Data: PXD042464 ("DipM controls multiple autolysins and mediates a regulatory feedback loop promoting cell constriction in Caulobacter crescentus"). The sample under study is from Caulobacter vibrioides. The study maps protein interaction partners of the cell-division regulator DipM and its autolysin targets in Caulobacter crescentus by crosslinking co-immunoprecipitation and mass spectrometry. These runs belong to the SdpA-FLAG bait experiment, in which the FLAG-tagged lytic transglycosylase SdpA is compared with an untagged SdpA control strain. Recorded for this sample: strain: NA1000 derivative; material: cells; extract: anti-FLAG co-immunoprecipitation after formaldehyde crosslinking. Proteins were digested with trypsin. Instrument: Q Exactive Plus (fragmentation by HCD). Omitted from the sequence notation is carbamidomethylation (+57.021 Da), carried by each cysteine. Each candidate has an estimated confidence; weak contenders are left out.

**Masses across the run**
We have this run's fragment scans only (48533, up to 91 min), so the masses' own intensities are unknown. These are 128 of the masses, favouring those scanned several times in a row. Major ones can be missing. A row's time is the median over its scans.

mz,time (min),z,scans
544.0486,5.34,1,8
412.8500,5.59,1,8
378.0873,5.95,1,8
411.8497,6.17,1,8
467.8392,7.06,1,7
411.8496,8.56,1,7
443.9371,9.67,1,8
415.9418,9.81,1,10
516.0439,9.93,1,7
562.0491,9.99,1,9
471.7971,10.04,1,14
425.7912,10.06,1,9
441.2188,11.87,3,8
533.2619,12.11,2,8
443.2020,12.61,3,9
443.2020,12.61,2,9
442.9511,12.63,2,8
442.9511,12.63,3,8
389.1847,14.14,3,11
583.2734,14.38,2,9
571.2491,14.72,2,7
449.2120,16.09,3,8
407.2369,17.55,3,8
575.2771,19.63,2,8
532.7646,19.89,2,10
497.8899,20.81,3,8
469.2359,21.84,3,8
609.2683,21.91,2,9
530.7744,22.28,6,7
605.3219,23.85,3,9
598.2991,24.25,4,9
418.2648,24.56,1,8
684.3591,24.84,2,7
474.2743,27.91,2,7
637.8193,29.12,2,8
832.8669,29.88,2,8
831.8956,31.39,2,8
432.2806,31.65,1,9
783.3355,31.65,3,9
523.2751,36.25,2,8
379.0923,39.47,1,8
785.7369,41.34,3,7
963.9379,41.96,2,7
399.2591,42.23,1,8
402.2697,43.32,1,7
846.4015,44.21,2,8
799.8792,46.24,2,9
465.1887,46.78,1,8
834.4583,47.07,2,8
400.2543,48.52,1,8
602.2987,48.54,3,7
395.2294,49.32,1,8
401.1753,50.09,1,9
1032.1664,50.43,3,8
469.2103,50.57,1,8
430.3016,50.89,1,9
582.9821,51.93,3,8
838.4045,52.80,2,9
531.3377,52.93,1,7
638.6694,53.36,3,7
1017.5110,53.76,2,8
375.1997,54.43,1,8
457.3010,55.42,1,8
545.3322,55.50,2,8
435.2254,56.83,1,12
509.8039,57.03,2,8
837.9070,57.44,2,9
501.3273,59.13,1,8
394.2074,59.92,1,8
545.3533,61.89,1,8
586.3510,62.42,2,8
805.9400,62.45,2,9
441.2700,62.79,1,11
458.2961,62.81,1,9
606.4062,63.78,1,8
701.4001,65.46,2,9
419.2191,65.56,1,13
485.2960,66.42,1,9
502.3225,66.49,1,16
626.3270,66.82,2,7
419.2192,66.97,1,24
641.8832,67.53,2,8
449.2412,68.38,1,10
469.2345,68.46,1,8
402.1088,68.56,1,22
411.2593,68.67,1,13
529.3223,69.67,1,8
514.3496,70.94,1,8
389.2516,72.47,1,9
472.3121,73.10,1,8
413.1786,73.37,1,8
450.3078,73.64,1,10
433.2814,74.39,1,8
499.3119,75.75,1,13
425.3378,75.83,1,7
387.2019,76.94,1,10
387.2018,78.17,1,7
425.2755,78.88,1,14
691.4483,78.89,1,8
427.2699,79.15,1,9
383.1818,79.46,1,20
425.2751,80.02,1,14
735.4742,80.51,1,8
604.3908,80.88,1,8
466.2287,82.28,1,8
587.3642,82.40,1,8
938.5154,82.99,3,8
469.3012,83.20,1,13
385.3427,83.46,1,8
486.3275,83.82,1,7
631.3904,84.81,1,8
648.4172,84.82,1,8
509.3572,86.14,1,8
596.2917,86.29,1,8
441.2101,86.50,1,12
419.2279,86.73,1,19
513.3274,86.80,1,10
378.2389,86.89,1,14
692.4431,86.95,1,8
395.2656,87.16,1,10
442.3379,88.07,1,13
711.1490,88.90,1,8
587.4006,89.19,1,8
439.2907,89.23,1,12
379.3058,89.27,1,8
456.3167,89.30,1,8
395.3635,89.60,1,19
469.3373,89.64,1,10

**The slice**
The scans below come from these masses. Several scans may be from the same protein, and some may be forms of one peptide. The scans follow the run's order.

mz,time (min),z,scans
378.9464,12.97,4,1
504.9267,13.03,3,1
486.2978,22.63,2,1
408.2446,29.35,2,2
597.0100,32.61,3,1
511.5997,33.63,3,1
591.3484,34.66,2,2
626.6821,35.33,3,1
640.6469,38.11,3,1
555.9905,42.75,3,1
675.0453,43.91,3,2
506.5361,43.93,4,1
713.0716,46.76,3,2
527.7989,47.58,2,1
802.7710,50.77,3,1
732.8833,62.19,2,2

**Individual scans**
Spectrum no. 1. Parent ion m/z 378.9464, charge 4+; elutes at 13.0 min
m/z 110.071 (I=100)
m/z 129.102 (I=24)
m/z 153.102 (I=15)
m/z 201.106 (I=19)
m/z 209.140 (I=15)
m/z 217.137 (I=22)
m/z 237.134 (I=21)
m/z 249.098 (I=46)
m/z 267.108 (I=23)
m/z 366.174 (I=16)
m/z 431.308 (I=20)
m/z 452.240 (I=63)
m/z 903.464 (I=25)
What it could be:
  MIEHVPMEDKRK (confidence 0.60)
  anything else (confidence 0.40)
Identified fragments: 110.071 = imm. H, 129.102 = y1-H2O, 209.140 = int HV-CO, 217.137 = a2, 237.134 = int HV, 249.098 = int EH-H2O, 267.108 = int EH, 366.174 = int EHV, 431.308 = y3, 452.240 = y7^2, 903.464 = y7

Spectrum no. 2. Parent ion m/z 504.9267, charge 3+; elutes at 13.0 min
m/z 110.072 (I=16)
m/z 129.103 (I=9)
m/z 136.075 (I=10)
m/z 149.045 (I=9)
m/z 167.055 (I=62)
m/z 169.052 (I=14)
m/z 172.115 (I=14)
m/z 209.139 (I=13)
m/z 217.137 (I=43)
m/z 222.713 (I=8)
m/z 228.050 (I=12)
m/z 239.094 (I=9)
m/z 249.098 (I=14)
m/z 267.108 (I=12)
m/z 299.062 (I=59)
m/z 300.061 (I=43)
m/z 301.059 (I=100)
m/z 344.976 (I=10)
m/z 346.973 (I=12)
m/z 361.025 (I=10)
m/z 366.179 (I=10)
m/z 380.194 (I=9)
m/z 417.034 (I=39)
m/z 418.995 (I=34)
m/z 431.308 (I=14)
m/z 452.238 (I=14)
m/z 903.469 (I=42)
What it could be:
  MIEHVPMEDKRK (confidence 0.60)
  anything else (confidence 0.40)
Identified fragments: 110.072 = imm. H, 129.103 = y1-H2O, 217.137 = a2, 366.179 = int EHV, 380.194 = int IEH, 431.308 = y3, 452.238 = y7^2, 903.469 = y7

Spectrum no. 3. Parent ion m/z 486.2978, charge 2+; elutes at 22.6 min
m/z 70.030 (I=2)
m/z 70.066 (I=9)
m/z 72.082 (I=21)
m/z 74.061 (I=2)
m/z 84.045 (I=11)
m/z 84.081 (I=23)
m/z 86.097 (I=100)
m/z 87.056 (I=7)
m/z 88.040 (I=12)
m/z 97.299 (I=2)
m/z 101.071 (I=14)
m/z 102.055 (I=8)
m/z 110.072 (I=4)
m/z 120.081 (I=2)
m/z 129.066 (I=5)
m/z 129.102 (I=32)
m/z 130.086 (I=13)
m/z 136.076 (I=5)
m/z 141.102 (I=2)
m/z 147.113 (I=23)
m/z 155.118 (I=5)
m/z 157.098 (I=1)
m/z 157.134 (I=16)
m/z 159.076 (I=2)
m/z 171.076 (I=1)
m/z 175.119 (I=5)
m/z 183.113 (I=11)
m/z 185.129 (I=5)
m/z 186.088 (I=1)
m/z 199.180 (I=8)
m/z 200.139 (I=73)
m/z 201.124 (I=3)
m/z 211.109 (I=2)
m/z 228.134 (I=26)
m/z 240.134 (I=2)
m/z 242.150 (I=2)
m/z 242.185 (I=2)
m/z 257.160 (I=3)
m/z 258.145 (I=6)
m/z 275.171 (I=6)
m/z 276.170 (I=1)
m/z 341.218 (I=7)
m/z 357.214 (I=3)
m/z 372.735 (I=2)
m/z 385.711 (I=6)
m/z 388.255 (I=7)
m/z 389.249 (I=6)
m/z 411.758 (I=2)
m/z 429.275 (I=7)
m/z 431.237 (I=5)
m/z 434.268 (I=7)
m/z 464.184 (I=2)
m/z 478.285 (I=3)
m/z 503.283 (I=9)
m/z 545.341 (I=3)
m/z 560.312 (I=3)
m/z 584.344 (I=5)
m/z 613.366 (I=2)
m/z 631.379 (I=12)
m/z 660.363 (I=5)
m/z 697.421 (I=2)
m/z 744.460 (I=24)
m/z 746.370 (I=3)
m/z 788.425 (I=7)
What it could be:
  NLLKDIQK (confidence 0.99)
Identified fragments: 84.045 = imm. Q-NH3, 84.081 = imm. K-NH3, 86.097 = imm. L/I, 87.056 = a1, 88.040 = imm. D, 101.071 = imm. Q, 129.102 = y1-H2O, 130.086 = y1-NH3, 147.113 = y1, 200.139 = a2, 211.109 = b2-NH3, 228.134 = b2, 242.150 = int IQ, 242.185 = int LK, 257.160 = y2-H2O, 258.145 = y2-NH3, 275.171 = y2, 341.218 = b3, 357.214 = int LKD, 372.735 = y6^2, 388.255 = y3, 429.275 = y7^2, 503.283 = y4, 584.344 = b5, 613.366 = y5-H2O, 631.379 = y5, 697.421 = b6, 744.460 = y6

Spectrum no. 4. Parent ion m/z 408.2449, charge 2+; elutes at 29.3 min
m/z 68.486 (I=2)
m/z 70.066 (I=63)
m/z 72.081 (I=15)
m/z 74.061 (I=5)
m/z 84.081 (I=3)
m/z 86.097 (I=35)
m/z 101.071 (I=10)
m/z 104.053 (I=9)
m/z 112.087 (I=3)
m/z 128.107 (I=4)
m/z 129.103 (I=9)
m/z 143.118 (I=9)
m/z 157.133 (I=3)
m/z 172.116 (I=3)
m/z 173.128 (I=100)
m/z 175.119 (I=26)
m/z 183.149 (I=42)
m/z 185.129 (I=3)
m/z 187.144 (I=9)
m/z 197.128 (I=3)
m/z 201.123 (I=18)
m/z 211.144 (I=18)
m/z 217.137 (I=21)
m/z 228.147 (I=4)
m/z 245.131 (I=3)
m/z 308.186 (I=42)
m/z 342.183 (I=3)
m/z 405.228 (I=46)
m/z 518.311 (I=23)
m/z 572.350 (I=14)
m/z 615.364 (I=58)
What it could be:
  TVPIMVR (confidence 0.95)
Identified fragments: 70.066 = imm. P, 72.081 = imm. V, 74.061 = a1, 86.097 = imm. L/I, 104.053 = imm. M, 112.087 = imm. R-NH3, 173.128 = a2, 175.119 = y1, 183.149 = int PI-CO, 197.128 = int VP, 201.123 = b2, 211.144 = int PI, 217.137 = int IM-CO, 245.131 = int IM, 308.186 = y5^2, 342.183 = int PIM, 405.228 = y3, 518.311 = y4, 615.364 = y5

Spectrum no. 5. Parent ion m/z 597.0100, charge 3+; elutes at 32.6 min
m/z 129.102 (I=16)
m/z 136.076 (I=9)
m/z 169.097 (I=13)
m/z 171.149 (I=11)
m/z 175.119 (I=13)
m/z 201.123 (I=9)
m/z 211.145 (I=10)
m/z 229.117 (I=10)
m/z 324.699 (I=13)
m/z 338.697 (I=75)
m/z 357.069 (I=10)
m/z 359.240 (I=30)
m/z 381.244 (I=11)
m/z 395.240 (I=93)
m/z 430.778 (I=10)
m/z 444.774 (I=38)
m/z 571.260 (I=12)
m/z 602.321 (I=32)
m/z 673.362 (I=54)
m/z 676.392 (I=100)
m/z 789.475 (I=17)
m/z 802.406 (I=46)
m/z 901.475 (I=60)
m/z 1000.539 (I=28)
What it could be:
  ATLRPHIVVEAGADLAR (confidence 0.99)
Identified fragments: 175.119 = y1, 201.123 = int VE-CO, 229.117 = int VE, 338.697 = b6^2, 359.240 = y3, 395.240 = b7^2, 444.774 = b8^2, 602.321 = y6, 673.362 = y7, 676.392 = b6, 789.475 = b7, 802.406 = y8, 901.475 = y9, 1000.539 = y10

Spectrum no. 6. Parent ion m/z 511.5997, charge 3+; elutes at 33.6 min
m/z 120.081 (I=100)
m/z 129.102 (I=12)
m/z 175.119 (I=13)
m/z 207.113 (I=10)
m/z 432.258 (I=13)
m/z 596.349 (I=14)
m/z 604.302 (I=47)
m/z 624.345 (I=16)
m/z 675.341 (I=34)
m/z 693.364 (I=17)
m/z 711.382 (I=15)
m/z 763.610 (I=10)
What it could be:
  DRVPGVSFAGDGSLR (confidence 0.90)
Identified fragments: 120.081 = imm. F, 175.119 = y1, 432.258 = y4, 596.349 = a6, 604.302 = y6, 624.345 = b6, 675.341 = y7, 693.364 = b7-H2O, 711.382 = b7

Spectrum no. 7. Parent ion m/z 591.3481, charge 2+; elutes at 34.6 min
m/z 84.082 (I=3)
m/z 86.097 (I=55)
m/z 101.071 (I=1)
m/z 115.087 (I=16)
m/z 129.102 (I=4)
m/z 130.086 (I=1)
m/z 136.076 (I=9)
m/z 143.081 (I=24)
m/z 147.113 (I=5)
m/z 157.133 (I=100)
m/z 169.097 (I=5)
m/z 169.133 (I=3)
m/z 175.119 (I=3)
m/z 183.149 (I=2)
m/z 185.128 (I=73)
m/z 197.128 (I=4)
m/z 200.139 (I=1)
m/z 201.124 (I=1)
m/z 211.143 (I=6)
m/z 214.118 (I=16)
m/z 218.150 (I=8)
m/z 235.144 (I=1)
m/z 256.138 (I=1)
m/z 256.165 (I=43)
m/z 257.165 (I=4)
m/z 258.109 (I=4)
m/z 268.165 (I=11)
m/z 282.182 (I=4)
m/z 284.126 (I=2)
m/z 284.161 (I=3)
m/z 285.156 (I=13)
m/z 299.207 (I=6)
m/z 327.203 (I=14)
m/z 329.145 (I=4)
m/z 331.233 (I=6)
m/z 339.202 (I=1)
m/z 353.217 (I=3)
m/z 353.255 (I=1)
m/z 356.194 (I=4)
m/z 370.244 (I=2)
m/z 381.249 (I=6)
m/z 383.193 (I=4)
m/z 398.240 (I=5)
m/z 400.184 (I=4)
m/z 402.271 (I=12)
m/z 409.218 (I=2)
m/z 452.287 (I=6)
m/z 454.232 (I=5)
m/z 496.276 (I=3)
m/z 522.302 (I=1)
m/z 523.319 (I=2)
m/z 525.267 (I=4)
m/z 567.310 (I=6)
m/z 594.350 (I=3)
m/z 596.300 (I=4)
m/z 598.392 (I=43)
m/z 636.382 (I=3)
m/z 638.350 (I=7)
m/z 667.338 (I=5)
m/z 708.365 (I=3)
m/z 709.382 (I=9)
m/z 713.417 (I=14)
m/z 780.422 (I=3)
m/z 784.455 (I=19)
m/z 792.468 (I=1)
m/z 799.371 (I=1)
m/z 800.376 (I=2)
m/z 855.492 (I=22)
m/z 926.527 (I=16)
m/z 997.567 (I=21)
What it could be:
  AIAAAADPVALAK (confidence 0.99)
Identified fragments: 84.082 = imm. K-NH3, 86.097 = imm. L/I, 115.087 = int AA-CO, 129.102 = y1-H2O, 130.086 = y1-NH3, 143.081 = int AA, 147.113 = y1, 157.133 = a2, 169.133 = int PV-CO, 185.128 = b2, 197.128 = int PV, 200.139 = y2-H2O, 201.124 = y2-NH3, 214.118 = int AAA, 218.150 = y2, 256.165 = b3, 258.109 = int AAD, 268.165 = int PVA, 284.126 = int ADP, 285.156 = int AAAA, 299.207 = a4, 327.203 = b4, 329.145 = int AAAD, 331.233 = y3, 370.244 = a5, 381.249 = int PVAL, 383.193 = int ADPV, 398.240 = b5, 402.271 = y4, 452.287 = int PVALA, 598.392 = y6, 713.417 = y7, 780.422 = b9, 784.455 = y8, 855.492 = y9, 926.527 = y10, 997.567 = y11

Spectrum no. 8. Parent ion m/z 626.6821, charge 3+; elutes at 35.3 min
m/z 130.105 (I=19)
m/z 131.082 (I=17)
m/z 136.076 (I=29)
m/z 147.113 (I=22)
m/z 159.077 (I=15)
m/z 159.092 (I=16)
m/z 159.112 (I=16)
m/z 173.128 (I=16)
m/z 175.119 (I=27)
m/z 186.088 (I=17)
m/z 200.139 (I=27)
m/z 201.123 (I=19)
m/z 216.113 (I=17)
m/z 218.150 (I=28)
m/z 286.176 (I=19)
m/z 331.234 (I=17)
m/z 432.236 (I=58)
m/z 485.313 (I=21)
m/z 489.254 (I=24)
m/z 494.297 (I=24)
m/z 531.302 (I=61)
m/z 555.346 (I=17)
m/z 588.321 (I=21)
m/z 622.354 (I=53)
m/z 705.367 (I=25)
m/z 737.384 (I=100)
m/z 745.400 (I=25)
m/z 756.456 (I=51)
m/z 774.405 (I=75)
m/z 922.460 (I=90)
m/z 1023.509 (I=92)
What it could be:
  AKTALITGVTGQDGAYLAK (confidence 0.99)
Identified fragments: 131.082 = int TG-CO, 136.076 = imm. Y, 147.113 = y1, 159.077 = int TG, 186.088 = int GQ, 200.139 = b2, 201.123 = y2-NH3, 218.150 = y2, 286.176 = int TAL, 331.234 = y3, 485.313 = b5, 494.297 = y4, 622.354 = y6, 737.384 = y7, 745.400 = y15-NH3^2, 756.456 = b8, 774.405 = b16^2, 922.460 = y9, 1023.509 = y10

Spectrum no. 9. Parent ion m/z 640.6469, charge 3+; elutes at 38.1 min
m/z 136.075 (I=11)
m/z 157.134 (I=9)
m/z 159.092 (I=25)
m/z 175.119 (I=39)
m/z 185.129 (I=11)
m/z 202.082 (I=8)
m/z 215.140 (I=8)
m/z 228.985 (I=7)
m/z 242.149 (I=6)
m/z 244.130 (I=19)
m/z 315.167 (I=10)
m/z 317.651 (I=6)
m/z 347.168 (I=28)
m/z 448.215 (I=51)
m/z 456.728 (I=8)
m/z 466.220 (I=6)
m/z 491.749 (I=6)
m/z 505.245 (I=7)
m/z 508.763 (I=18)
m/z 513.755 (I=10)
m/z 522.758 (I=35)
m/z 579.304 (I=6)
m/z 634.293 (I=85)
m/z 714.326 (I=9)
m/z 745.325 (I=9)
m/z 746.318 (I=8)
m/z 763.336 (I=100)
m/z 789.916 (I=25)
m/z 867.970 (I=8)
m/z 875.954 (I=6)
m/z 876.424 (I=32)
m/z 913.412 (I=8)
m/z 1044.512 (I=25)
What it could be:
  AKQHDYTSLIEWTGDR (confidence 0.90)
Identified fragments: 136.075 = imm. Y, 159.092 = imm. W, 175.119 = y1, 317.651 = y5^2, 347.168 = y3, 448.215 = y4, 466.220 = b8^2, 513.755 = b9-H2O^2, 522.758 = b9^2, 579.304 = b10^2, 634.293 = y5, 745.325 = y6-H2O, 746.318 = y6-NH3, 763.336 = y6, 876.424 = y7, 913.412 = b8-H2O, 1044.512 = b9

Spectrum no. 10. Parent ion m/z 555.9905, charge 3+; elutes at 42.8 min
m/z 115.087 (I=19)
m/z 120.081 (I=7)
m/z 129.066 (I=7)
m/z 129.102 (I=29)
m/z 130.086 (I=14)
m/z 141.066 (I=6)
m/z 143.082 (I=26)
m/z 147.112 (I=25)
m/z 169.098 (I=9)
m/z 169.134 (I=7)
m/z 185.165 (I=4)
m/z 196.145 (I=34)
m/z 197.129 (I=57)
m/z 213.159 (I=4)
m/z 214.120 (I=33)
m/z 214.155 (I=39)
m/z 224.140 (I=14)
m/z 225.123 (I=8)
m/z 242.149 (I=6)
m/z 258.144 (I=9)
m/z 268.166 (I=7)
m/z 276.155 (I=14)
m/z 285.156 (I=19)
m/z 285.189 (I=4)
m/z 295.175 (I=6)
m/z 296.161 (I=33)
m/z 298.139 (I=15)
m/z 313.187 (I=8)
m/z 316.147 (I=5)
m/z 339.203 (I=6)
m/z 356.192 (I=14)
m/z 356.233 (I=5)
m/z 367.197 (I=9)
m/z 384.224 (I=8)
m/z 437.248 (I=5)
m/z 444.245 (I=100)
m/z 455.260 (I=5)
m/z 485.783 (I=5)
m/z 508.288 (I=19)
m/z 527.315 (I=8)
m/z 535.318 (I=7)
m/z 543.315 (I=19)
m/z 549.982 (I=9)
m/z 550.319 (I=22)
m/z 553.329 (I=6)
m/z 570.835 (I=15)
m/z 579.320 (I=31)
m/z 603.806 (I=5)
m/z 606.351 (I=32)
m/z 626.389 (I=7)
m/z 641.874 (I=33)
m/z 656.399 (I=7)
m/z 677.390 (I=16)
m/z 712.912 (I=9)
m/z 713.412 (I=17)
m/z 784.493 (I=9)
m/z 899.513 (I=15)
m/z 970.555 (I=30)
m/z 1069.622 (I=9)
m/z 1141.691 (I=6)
What it could be:
  QLAAAAAVADKLVPAEK (confidence 0.99)
Identified fragments: 115.087 = int AA-CO, 129.102 = y1-H2O, 130.086 = y1-NH3, 143.082 = int AA, 147.112 = y1, 169.098 = int PA, 169.134 = int VP-CO, 185.165 = int LV-CO, 197.129 = int VP, 213.159 = int LV, 214.120 = int AAA, 214.155 = a2, 224.140 = b2-H2O, 225.123 = b2-NH3, 242.149 = b2, 258.144 = y2-H2O, 268.166 = int VPA, 276.155 = y2, 285.156 = int AAAA, 285.189 = a3, 295.175 = b3-H2O, 296.161 = b3-NH3, 298.139 = int PAE, 313.187 = b3, 367.197 = b4-NH3, 384.224 = b4, 437.248 = b5-H2O, 444.245 = y4, 455.260 = b5, 485.783 = y9^2, 508.288 = b6-H2O, 535.318 = y10^2, 543.315 = y5, 549.982 = precursor-H2O^3, 550.319 = precursor-NH3^3, 553.329 = b12-H2O^2, 570.835 = y11^2, 579.320 = b7-H2O, 606.351 = y12^2, 641.874 = y13^2, 656.399 = y6, 677.390 = y14^2, 712.912 = y15^2, 784.493 = y7, 899.513 = y8, 970.555 = y9, 1069.622 = y10

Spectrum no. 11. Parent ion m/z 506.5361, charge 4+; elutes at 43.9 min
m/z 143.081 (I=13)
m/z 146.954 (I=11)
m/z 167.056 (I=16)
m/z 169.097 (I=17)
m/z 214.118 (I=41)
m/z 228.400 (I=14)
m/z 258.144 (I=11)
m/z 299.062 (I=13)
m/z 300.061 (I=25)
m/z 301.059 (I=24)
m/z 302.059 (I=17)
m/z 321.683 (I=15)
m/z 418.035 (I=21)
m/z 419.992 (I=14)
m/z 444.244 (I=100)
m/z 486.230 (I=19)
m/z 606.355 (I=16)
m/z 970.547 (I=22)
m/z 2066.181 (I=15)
Against scan 10, this peptide measures about 357.17 Da heavier. The peaks in common include that scan's y4, y9 and y12^2.
What it could be:
  NDKQLAAAAAVADKLVPAEK (confidence 0.60)
  anything else (confidence 0.40)
Identified fragments: 214.118 = int AAA, 258.144 = y2-H2O, 444.244 = y4, 486.230 = b4, 606.355 = y12^2, 970.547 = y9

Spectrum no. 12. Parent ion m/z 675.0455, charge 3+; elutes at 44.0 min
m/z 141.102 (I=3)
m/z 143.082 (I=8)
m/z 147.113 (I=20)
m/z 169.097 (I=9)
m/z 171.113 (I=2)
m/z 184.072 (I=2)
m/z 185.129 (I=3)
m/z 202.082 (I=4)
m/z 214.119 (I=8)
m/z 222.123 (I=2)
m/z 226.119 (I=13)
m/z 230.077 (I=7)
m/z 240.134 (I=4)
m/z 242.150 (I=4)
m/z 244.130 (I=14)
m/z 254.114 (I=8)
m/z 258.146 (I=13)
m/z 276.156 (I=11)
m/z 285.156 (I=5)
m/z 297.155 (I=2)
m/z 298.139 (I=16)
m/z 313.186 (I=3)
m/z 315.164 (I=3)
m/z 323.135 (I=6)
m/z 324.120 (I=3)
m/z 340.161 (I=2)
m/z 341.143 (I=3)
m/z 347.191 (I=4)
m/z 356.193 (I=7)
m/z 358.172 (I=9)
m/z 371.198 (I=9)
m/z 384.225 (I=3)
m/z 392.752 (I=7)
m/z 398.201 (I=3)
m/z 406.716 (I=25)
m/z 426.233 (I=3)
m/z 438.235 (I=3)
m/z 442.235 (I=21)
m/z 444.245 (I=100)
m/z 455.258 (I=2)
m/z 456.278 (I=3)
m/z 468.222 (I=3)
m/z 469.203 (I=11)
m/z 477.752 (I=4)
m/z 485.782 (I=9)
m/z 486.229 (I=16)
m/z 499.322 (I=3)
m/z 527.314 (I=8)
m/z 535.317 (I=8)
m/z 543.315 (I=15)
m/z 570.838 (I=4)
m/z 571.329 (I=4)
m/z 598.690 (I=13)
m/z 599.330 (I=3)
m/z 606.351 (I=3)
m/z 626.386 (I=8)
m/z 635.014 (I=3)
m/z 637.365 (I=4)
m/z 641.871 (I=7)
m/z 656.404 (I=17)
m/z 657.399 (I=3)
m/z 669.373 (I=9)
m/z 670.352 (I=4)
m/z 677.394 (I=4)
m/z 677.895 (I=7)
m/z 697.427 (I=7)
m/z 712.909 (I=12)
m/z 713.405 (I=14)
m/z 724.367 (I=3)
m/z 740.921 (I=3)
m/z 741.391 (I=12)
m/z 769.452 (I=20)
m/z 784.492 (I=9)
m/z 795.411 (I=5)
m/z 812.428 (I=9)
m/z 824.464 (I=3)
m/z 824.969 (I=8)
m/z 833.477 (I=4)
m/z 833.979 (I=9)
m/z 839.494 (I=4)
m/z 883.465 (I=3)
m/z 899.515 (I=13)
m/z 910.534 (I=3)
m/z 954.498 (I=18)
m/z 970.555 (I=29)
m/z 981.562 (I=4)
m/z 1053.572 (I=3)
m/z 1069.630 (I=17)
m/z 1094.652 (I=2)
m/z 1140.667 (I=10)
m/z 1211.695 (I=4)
Compared with scan 10, the neutral mass is about 357.16 Da heavier. Recurring here: scan 10's y9^2, y10, y10^2, y11^2, y12^2, y13^2, y14^2 and y15^2. Moved by the same mass: that scan's b3 to 670.352 (b6 here), b4 to 741.391 (b7 here), b5 to 812.428 (b8 here).
What it could be:
  NDKQLAAAAAVADKLVPAEK (confidence 0.99)
Identified fragments: 141.102 = int PA-CO, 143.082 = int AA, 147.113 = y1, 169.097 = int PA, 171.113 = int AV, 185.129 = int LA, 202.082 = a2, 214.119 = int AAA, 230.077 = b2, 242.150 = int QL, 244.130 = int DK, 258.146 = y2-H2O, 276.156 = y2, 285.156 = int AAAA, 298.139 = int PAE, 313.186 = int QLA, 315.164 = int ADK, 340.161 = b3-H2O, 341.143 = b3-NH3, 347.191 = y3, 358.172 = b3, 371.198 = b7^2, 384.225 = int QLAA, 392.752 = y7^2, 398.201 = b8-NH3^2, 406.716 = b8^2, 426.233 = y4-H2O, 442.235 = b9^2, 444.245 = y4, 468.222 = b4-H2O, 469.203 = b4-NH3, 477.752 = b10^2, 485.782 = y9^2, 486.229 = b4, 535.317 = y10^2, 543.315 = y5, 570.838 = y11^2, 598.690 = y18^3, 606.351 = y12^2, 641.871 = y13^2, 656.404 = y6, 669.373 = precursor-NH3^3, 670.352 = b6, 677.394 = y14^2, 712.909 = y15^2, 713.405 = y15^2 isotope, 724.367 = b7-NH3, 741.391 = b7, 769.452 = y16^2, 784.492 = y7, 795.411 = b8-NH3, 812.428 = b8, 824.969 = y17-NH3^2, 833.477 = y17^2, 883.465 = b9, 899.515 = y8, 954.498 = b10, 970.555 = y9, 1053.572 = b11, 1069.630 = y10, 1140.667 = y11, 1211.695 = y12

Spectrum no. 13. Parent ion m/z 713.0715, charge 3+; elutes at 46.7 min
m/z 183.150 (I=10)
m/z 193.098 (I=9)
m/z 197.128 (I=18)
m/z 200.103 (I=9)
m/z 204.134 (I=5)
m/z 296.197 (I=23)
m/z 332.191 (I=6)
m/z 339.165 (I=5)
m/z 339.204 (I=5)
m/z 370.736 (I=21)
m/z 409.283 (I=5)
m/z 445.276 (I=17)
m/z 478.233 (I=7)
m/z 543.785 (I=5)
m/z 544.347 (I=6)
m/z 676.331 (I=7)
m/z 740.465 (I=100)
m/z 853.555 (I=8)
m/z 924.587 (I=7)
What it could be:
  GYKEPTPIQAQAIPVVLQGK (confidence 0.90)
Identified fragments: 193.098 = a2, 197.128 = int PV, 200.103 = int QA, 204.134 = y2, 296.197 = int PVV, 332.191 = y3, 339.204 = int PIQ, 370.736 = y7^2, 409.283 = int IPVV, 445.276 = y4, 478.233 = b4, 544.347 = y5, 676.331 = b6, 740.465 = y7, 853.555 = y8, 924.587 = y9

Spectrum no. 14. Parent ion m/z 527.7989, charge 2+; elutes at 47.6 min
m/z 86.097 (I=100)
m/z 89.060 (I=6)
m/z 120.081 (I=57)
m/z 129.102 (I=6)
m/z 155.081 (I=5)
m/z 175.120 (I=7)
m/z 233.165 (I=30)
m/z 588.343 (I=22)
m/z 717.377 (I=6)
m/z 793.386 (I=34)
What it could be:
  [-17.0265]-QIIEGGLSVR (confidence 0.90)
Identified fragments: 86.097 = imm. L/I, 175.120 = y1, 588.343 = y6, 717.377 = y7

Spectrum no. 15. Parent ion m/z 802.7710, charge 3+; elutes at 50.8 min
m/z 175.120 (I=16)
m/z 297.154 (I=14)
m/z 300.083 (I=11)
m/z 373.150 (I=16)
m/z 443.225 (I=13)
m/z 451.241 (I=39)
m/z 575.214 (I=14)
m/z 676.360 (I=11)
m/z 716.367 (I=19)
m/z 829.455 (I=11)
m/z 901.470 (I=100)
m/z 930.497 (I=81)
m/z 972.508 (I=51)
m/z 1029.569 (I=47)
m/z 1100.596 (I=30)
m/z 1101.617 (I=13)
What it could be:
  LAGELLNNPVQVSVAPQATTVER (confidence 0.60)
  anything else (confidence 0.40)
Identified fragments: 175.120 = y1, 297.154 = int APQ, 451.241 = y8^2, 676.360 = y6, 901.470 = y8, 972.508 = y9
Probable co-eluting peptide: DSDWAVTLENANLR, charge 2, m/z 802.39; its peaks: 716.367 = y6, 829.455 = y7, 930.497 = y8, 1029.569 = y9, 1100.596 = y10

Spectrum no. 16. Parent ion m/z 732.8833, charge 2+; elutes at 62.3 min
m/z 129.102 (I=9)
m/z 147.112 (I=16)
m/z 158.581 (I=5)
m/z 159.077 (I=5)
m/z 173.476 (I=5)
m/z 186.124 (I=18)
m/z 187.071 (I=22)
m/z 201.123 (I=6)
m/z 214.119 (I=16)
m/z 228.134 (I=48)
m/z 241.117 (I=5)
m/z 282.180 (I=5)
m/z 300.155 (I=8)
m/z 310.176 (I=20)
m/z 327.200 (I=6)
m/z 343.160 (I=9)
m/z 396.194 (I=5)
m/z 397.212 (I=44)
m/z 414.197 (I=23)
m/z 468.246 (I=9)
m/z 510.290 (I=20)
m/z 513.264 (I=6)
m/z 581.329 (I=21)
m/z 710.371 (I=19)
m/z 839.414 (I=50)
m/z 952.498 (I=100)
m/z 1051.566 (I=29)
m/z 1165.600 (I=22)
What it could be:
  ADLNVLEEALSYK (confidence 0.99)
Identified fragments: 129.102 = y1-H2O, 147.112 = y1, 159.077 = a2, 186.124 = int NV-CO, 187.071 = b2, 201.123 = int LS, 214.119 = int NV, 228.134 = int LN, 300.155 = b3, 310.176 = y2, 327.200 = int LNV, 343.160 = int DLN, 397.212 = y3, 414.197 = b4, 510.290 = y4, 513.264 = b5, 581.329 = y5, 710.371 = y6, 839.414 = y7, 952.498 = y8, 1051.566 = y9, 1165.600 = y10

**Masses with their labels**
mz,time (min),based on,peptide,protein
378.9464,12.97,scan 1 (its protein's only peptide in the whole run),MIEHVPMEDKRK (uncertain),"nepR, if the peptide is right (rests on one peptide)"
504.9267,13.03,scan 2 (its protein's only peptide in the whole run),MIEHVPMEDKRK (uncertain),"nepR, if the peptide is right (rests on one peptide)"
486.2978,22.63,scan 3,NLLKDIQK,DEAD-box ATP-dependent RNA helicase RhpA (A0A0H3C5T6)
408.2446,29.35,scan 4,TVPIMVR,parB
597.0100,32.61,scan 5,ATLRPHIVVEAGADLAR,General stress protein 17O (A0A0H3C729)
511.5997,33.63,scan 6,DRVPGVSFAGDGSLR,"Serine protease, peptidase family S9A (A0A0H3CD87)"
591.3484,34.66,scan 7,AIAAAADPVALAK,parB
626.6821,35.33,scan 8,AKTALITGVTGQDGAYLAK,gmd
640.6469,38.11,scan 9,AKQHDYTSLIEWTGDR,General stress protein 17O (A0A0H3C729)
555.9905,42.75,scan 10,QLAAAAAVADKLVPAEK,DEAD-box ATP-dependent RNA helicase RhpA (A0A0H3C5T6)
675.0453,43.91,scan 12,NDKQLAAAAAVADKLVPAEK,DEAD-box ATP-dependent RNA helicase RhpA (A0A0H3C5T6)
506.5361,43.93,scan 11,NDKQLAAAAAVADKLVPAEK (uncertain),"DEAD-box ATP-dependent RNA helicase RhpA (A0A0H3C5T6), if the peptide is right"
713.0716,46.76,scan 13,GYKEPTPIQAQAIPVVLQGK,DEAD-box ATP-dependent RNA helicase RhpA (A0A0H3C5T6)
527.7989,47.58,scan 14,[-17.0265]-QIIEGGLSVR,parB
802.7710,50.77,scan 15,LAGELLNNPVQVSVAPQATTVER (uncertain),"DEAD-box ATP-dependent RNA helicase RhpA (A0A0H3C5T6), if the peptide is right"
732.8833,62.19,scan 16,ADLNVLEEALSYK,parB

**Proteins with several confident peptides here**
- Scans 3, 10, 12 and 13: 4 peptides of DEAD-box ATP-dependent RNA helicase RhpA (CCNA_00878, A0A0H3C5T6). These scans cover residues 21-40, 355-362 and 375-394 of its 476 residues. Scans 11 and 15 may belong here too.
- Scans 4, 7, 14 and 16: 4 peptides of Chromosome-partitioning protein ParB (parB, B8GW30). These scans cover residues 115-121, 140-152 and 205-227 of its 304 residues.
- Scans 5 and 9: 2 peptides of General stress protein 17O (CCNA_00990, A0A0H3C729). These scans cover residues 2-17 and 109-125 of its 156 residues.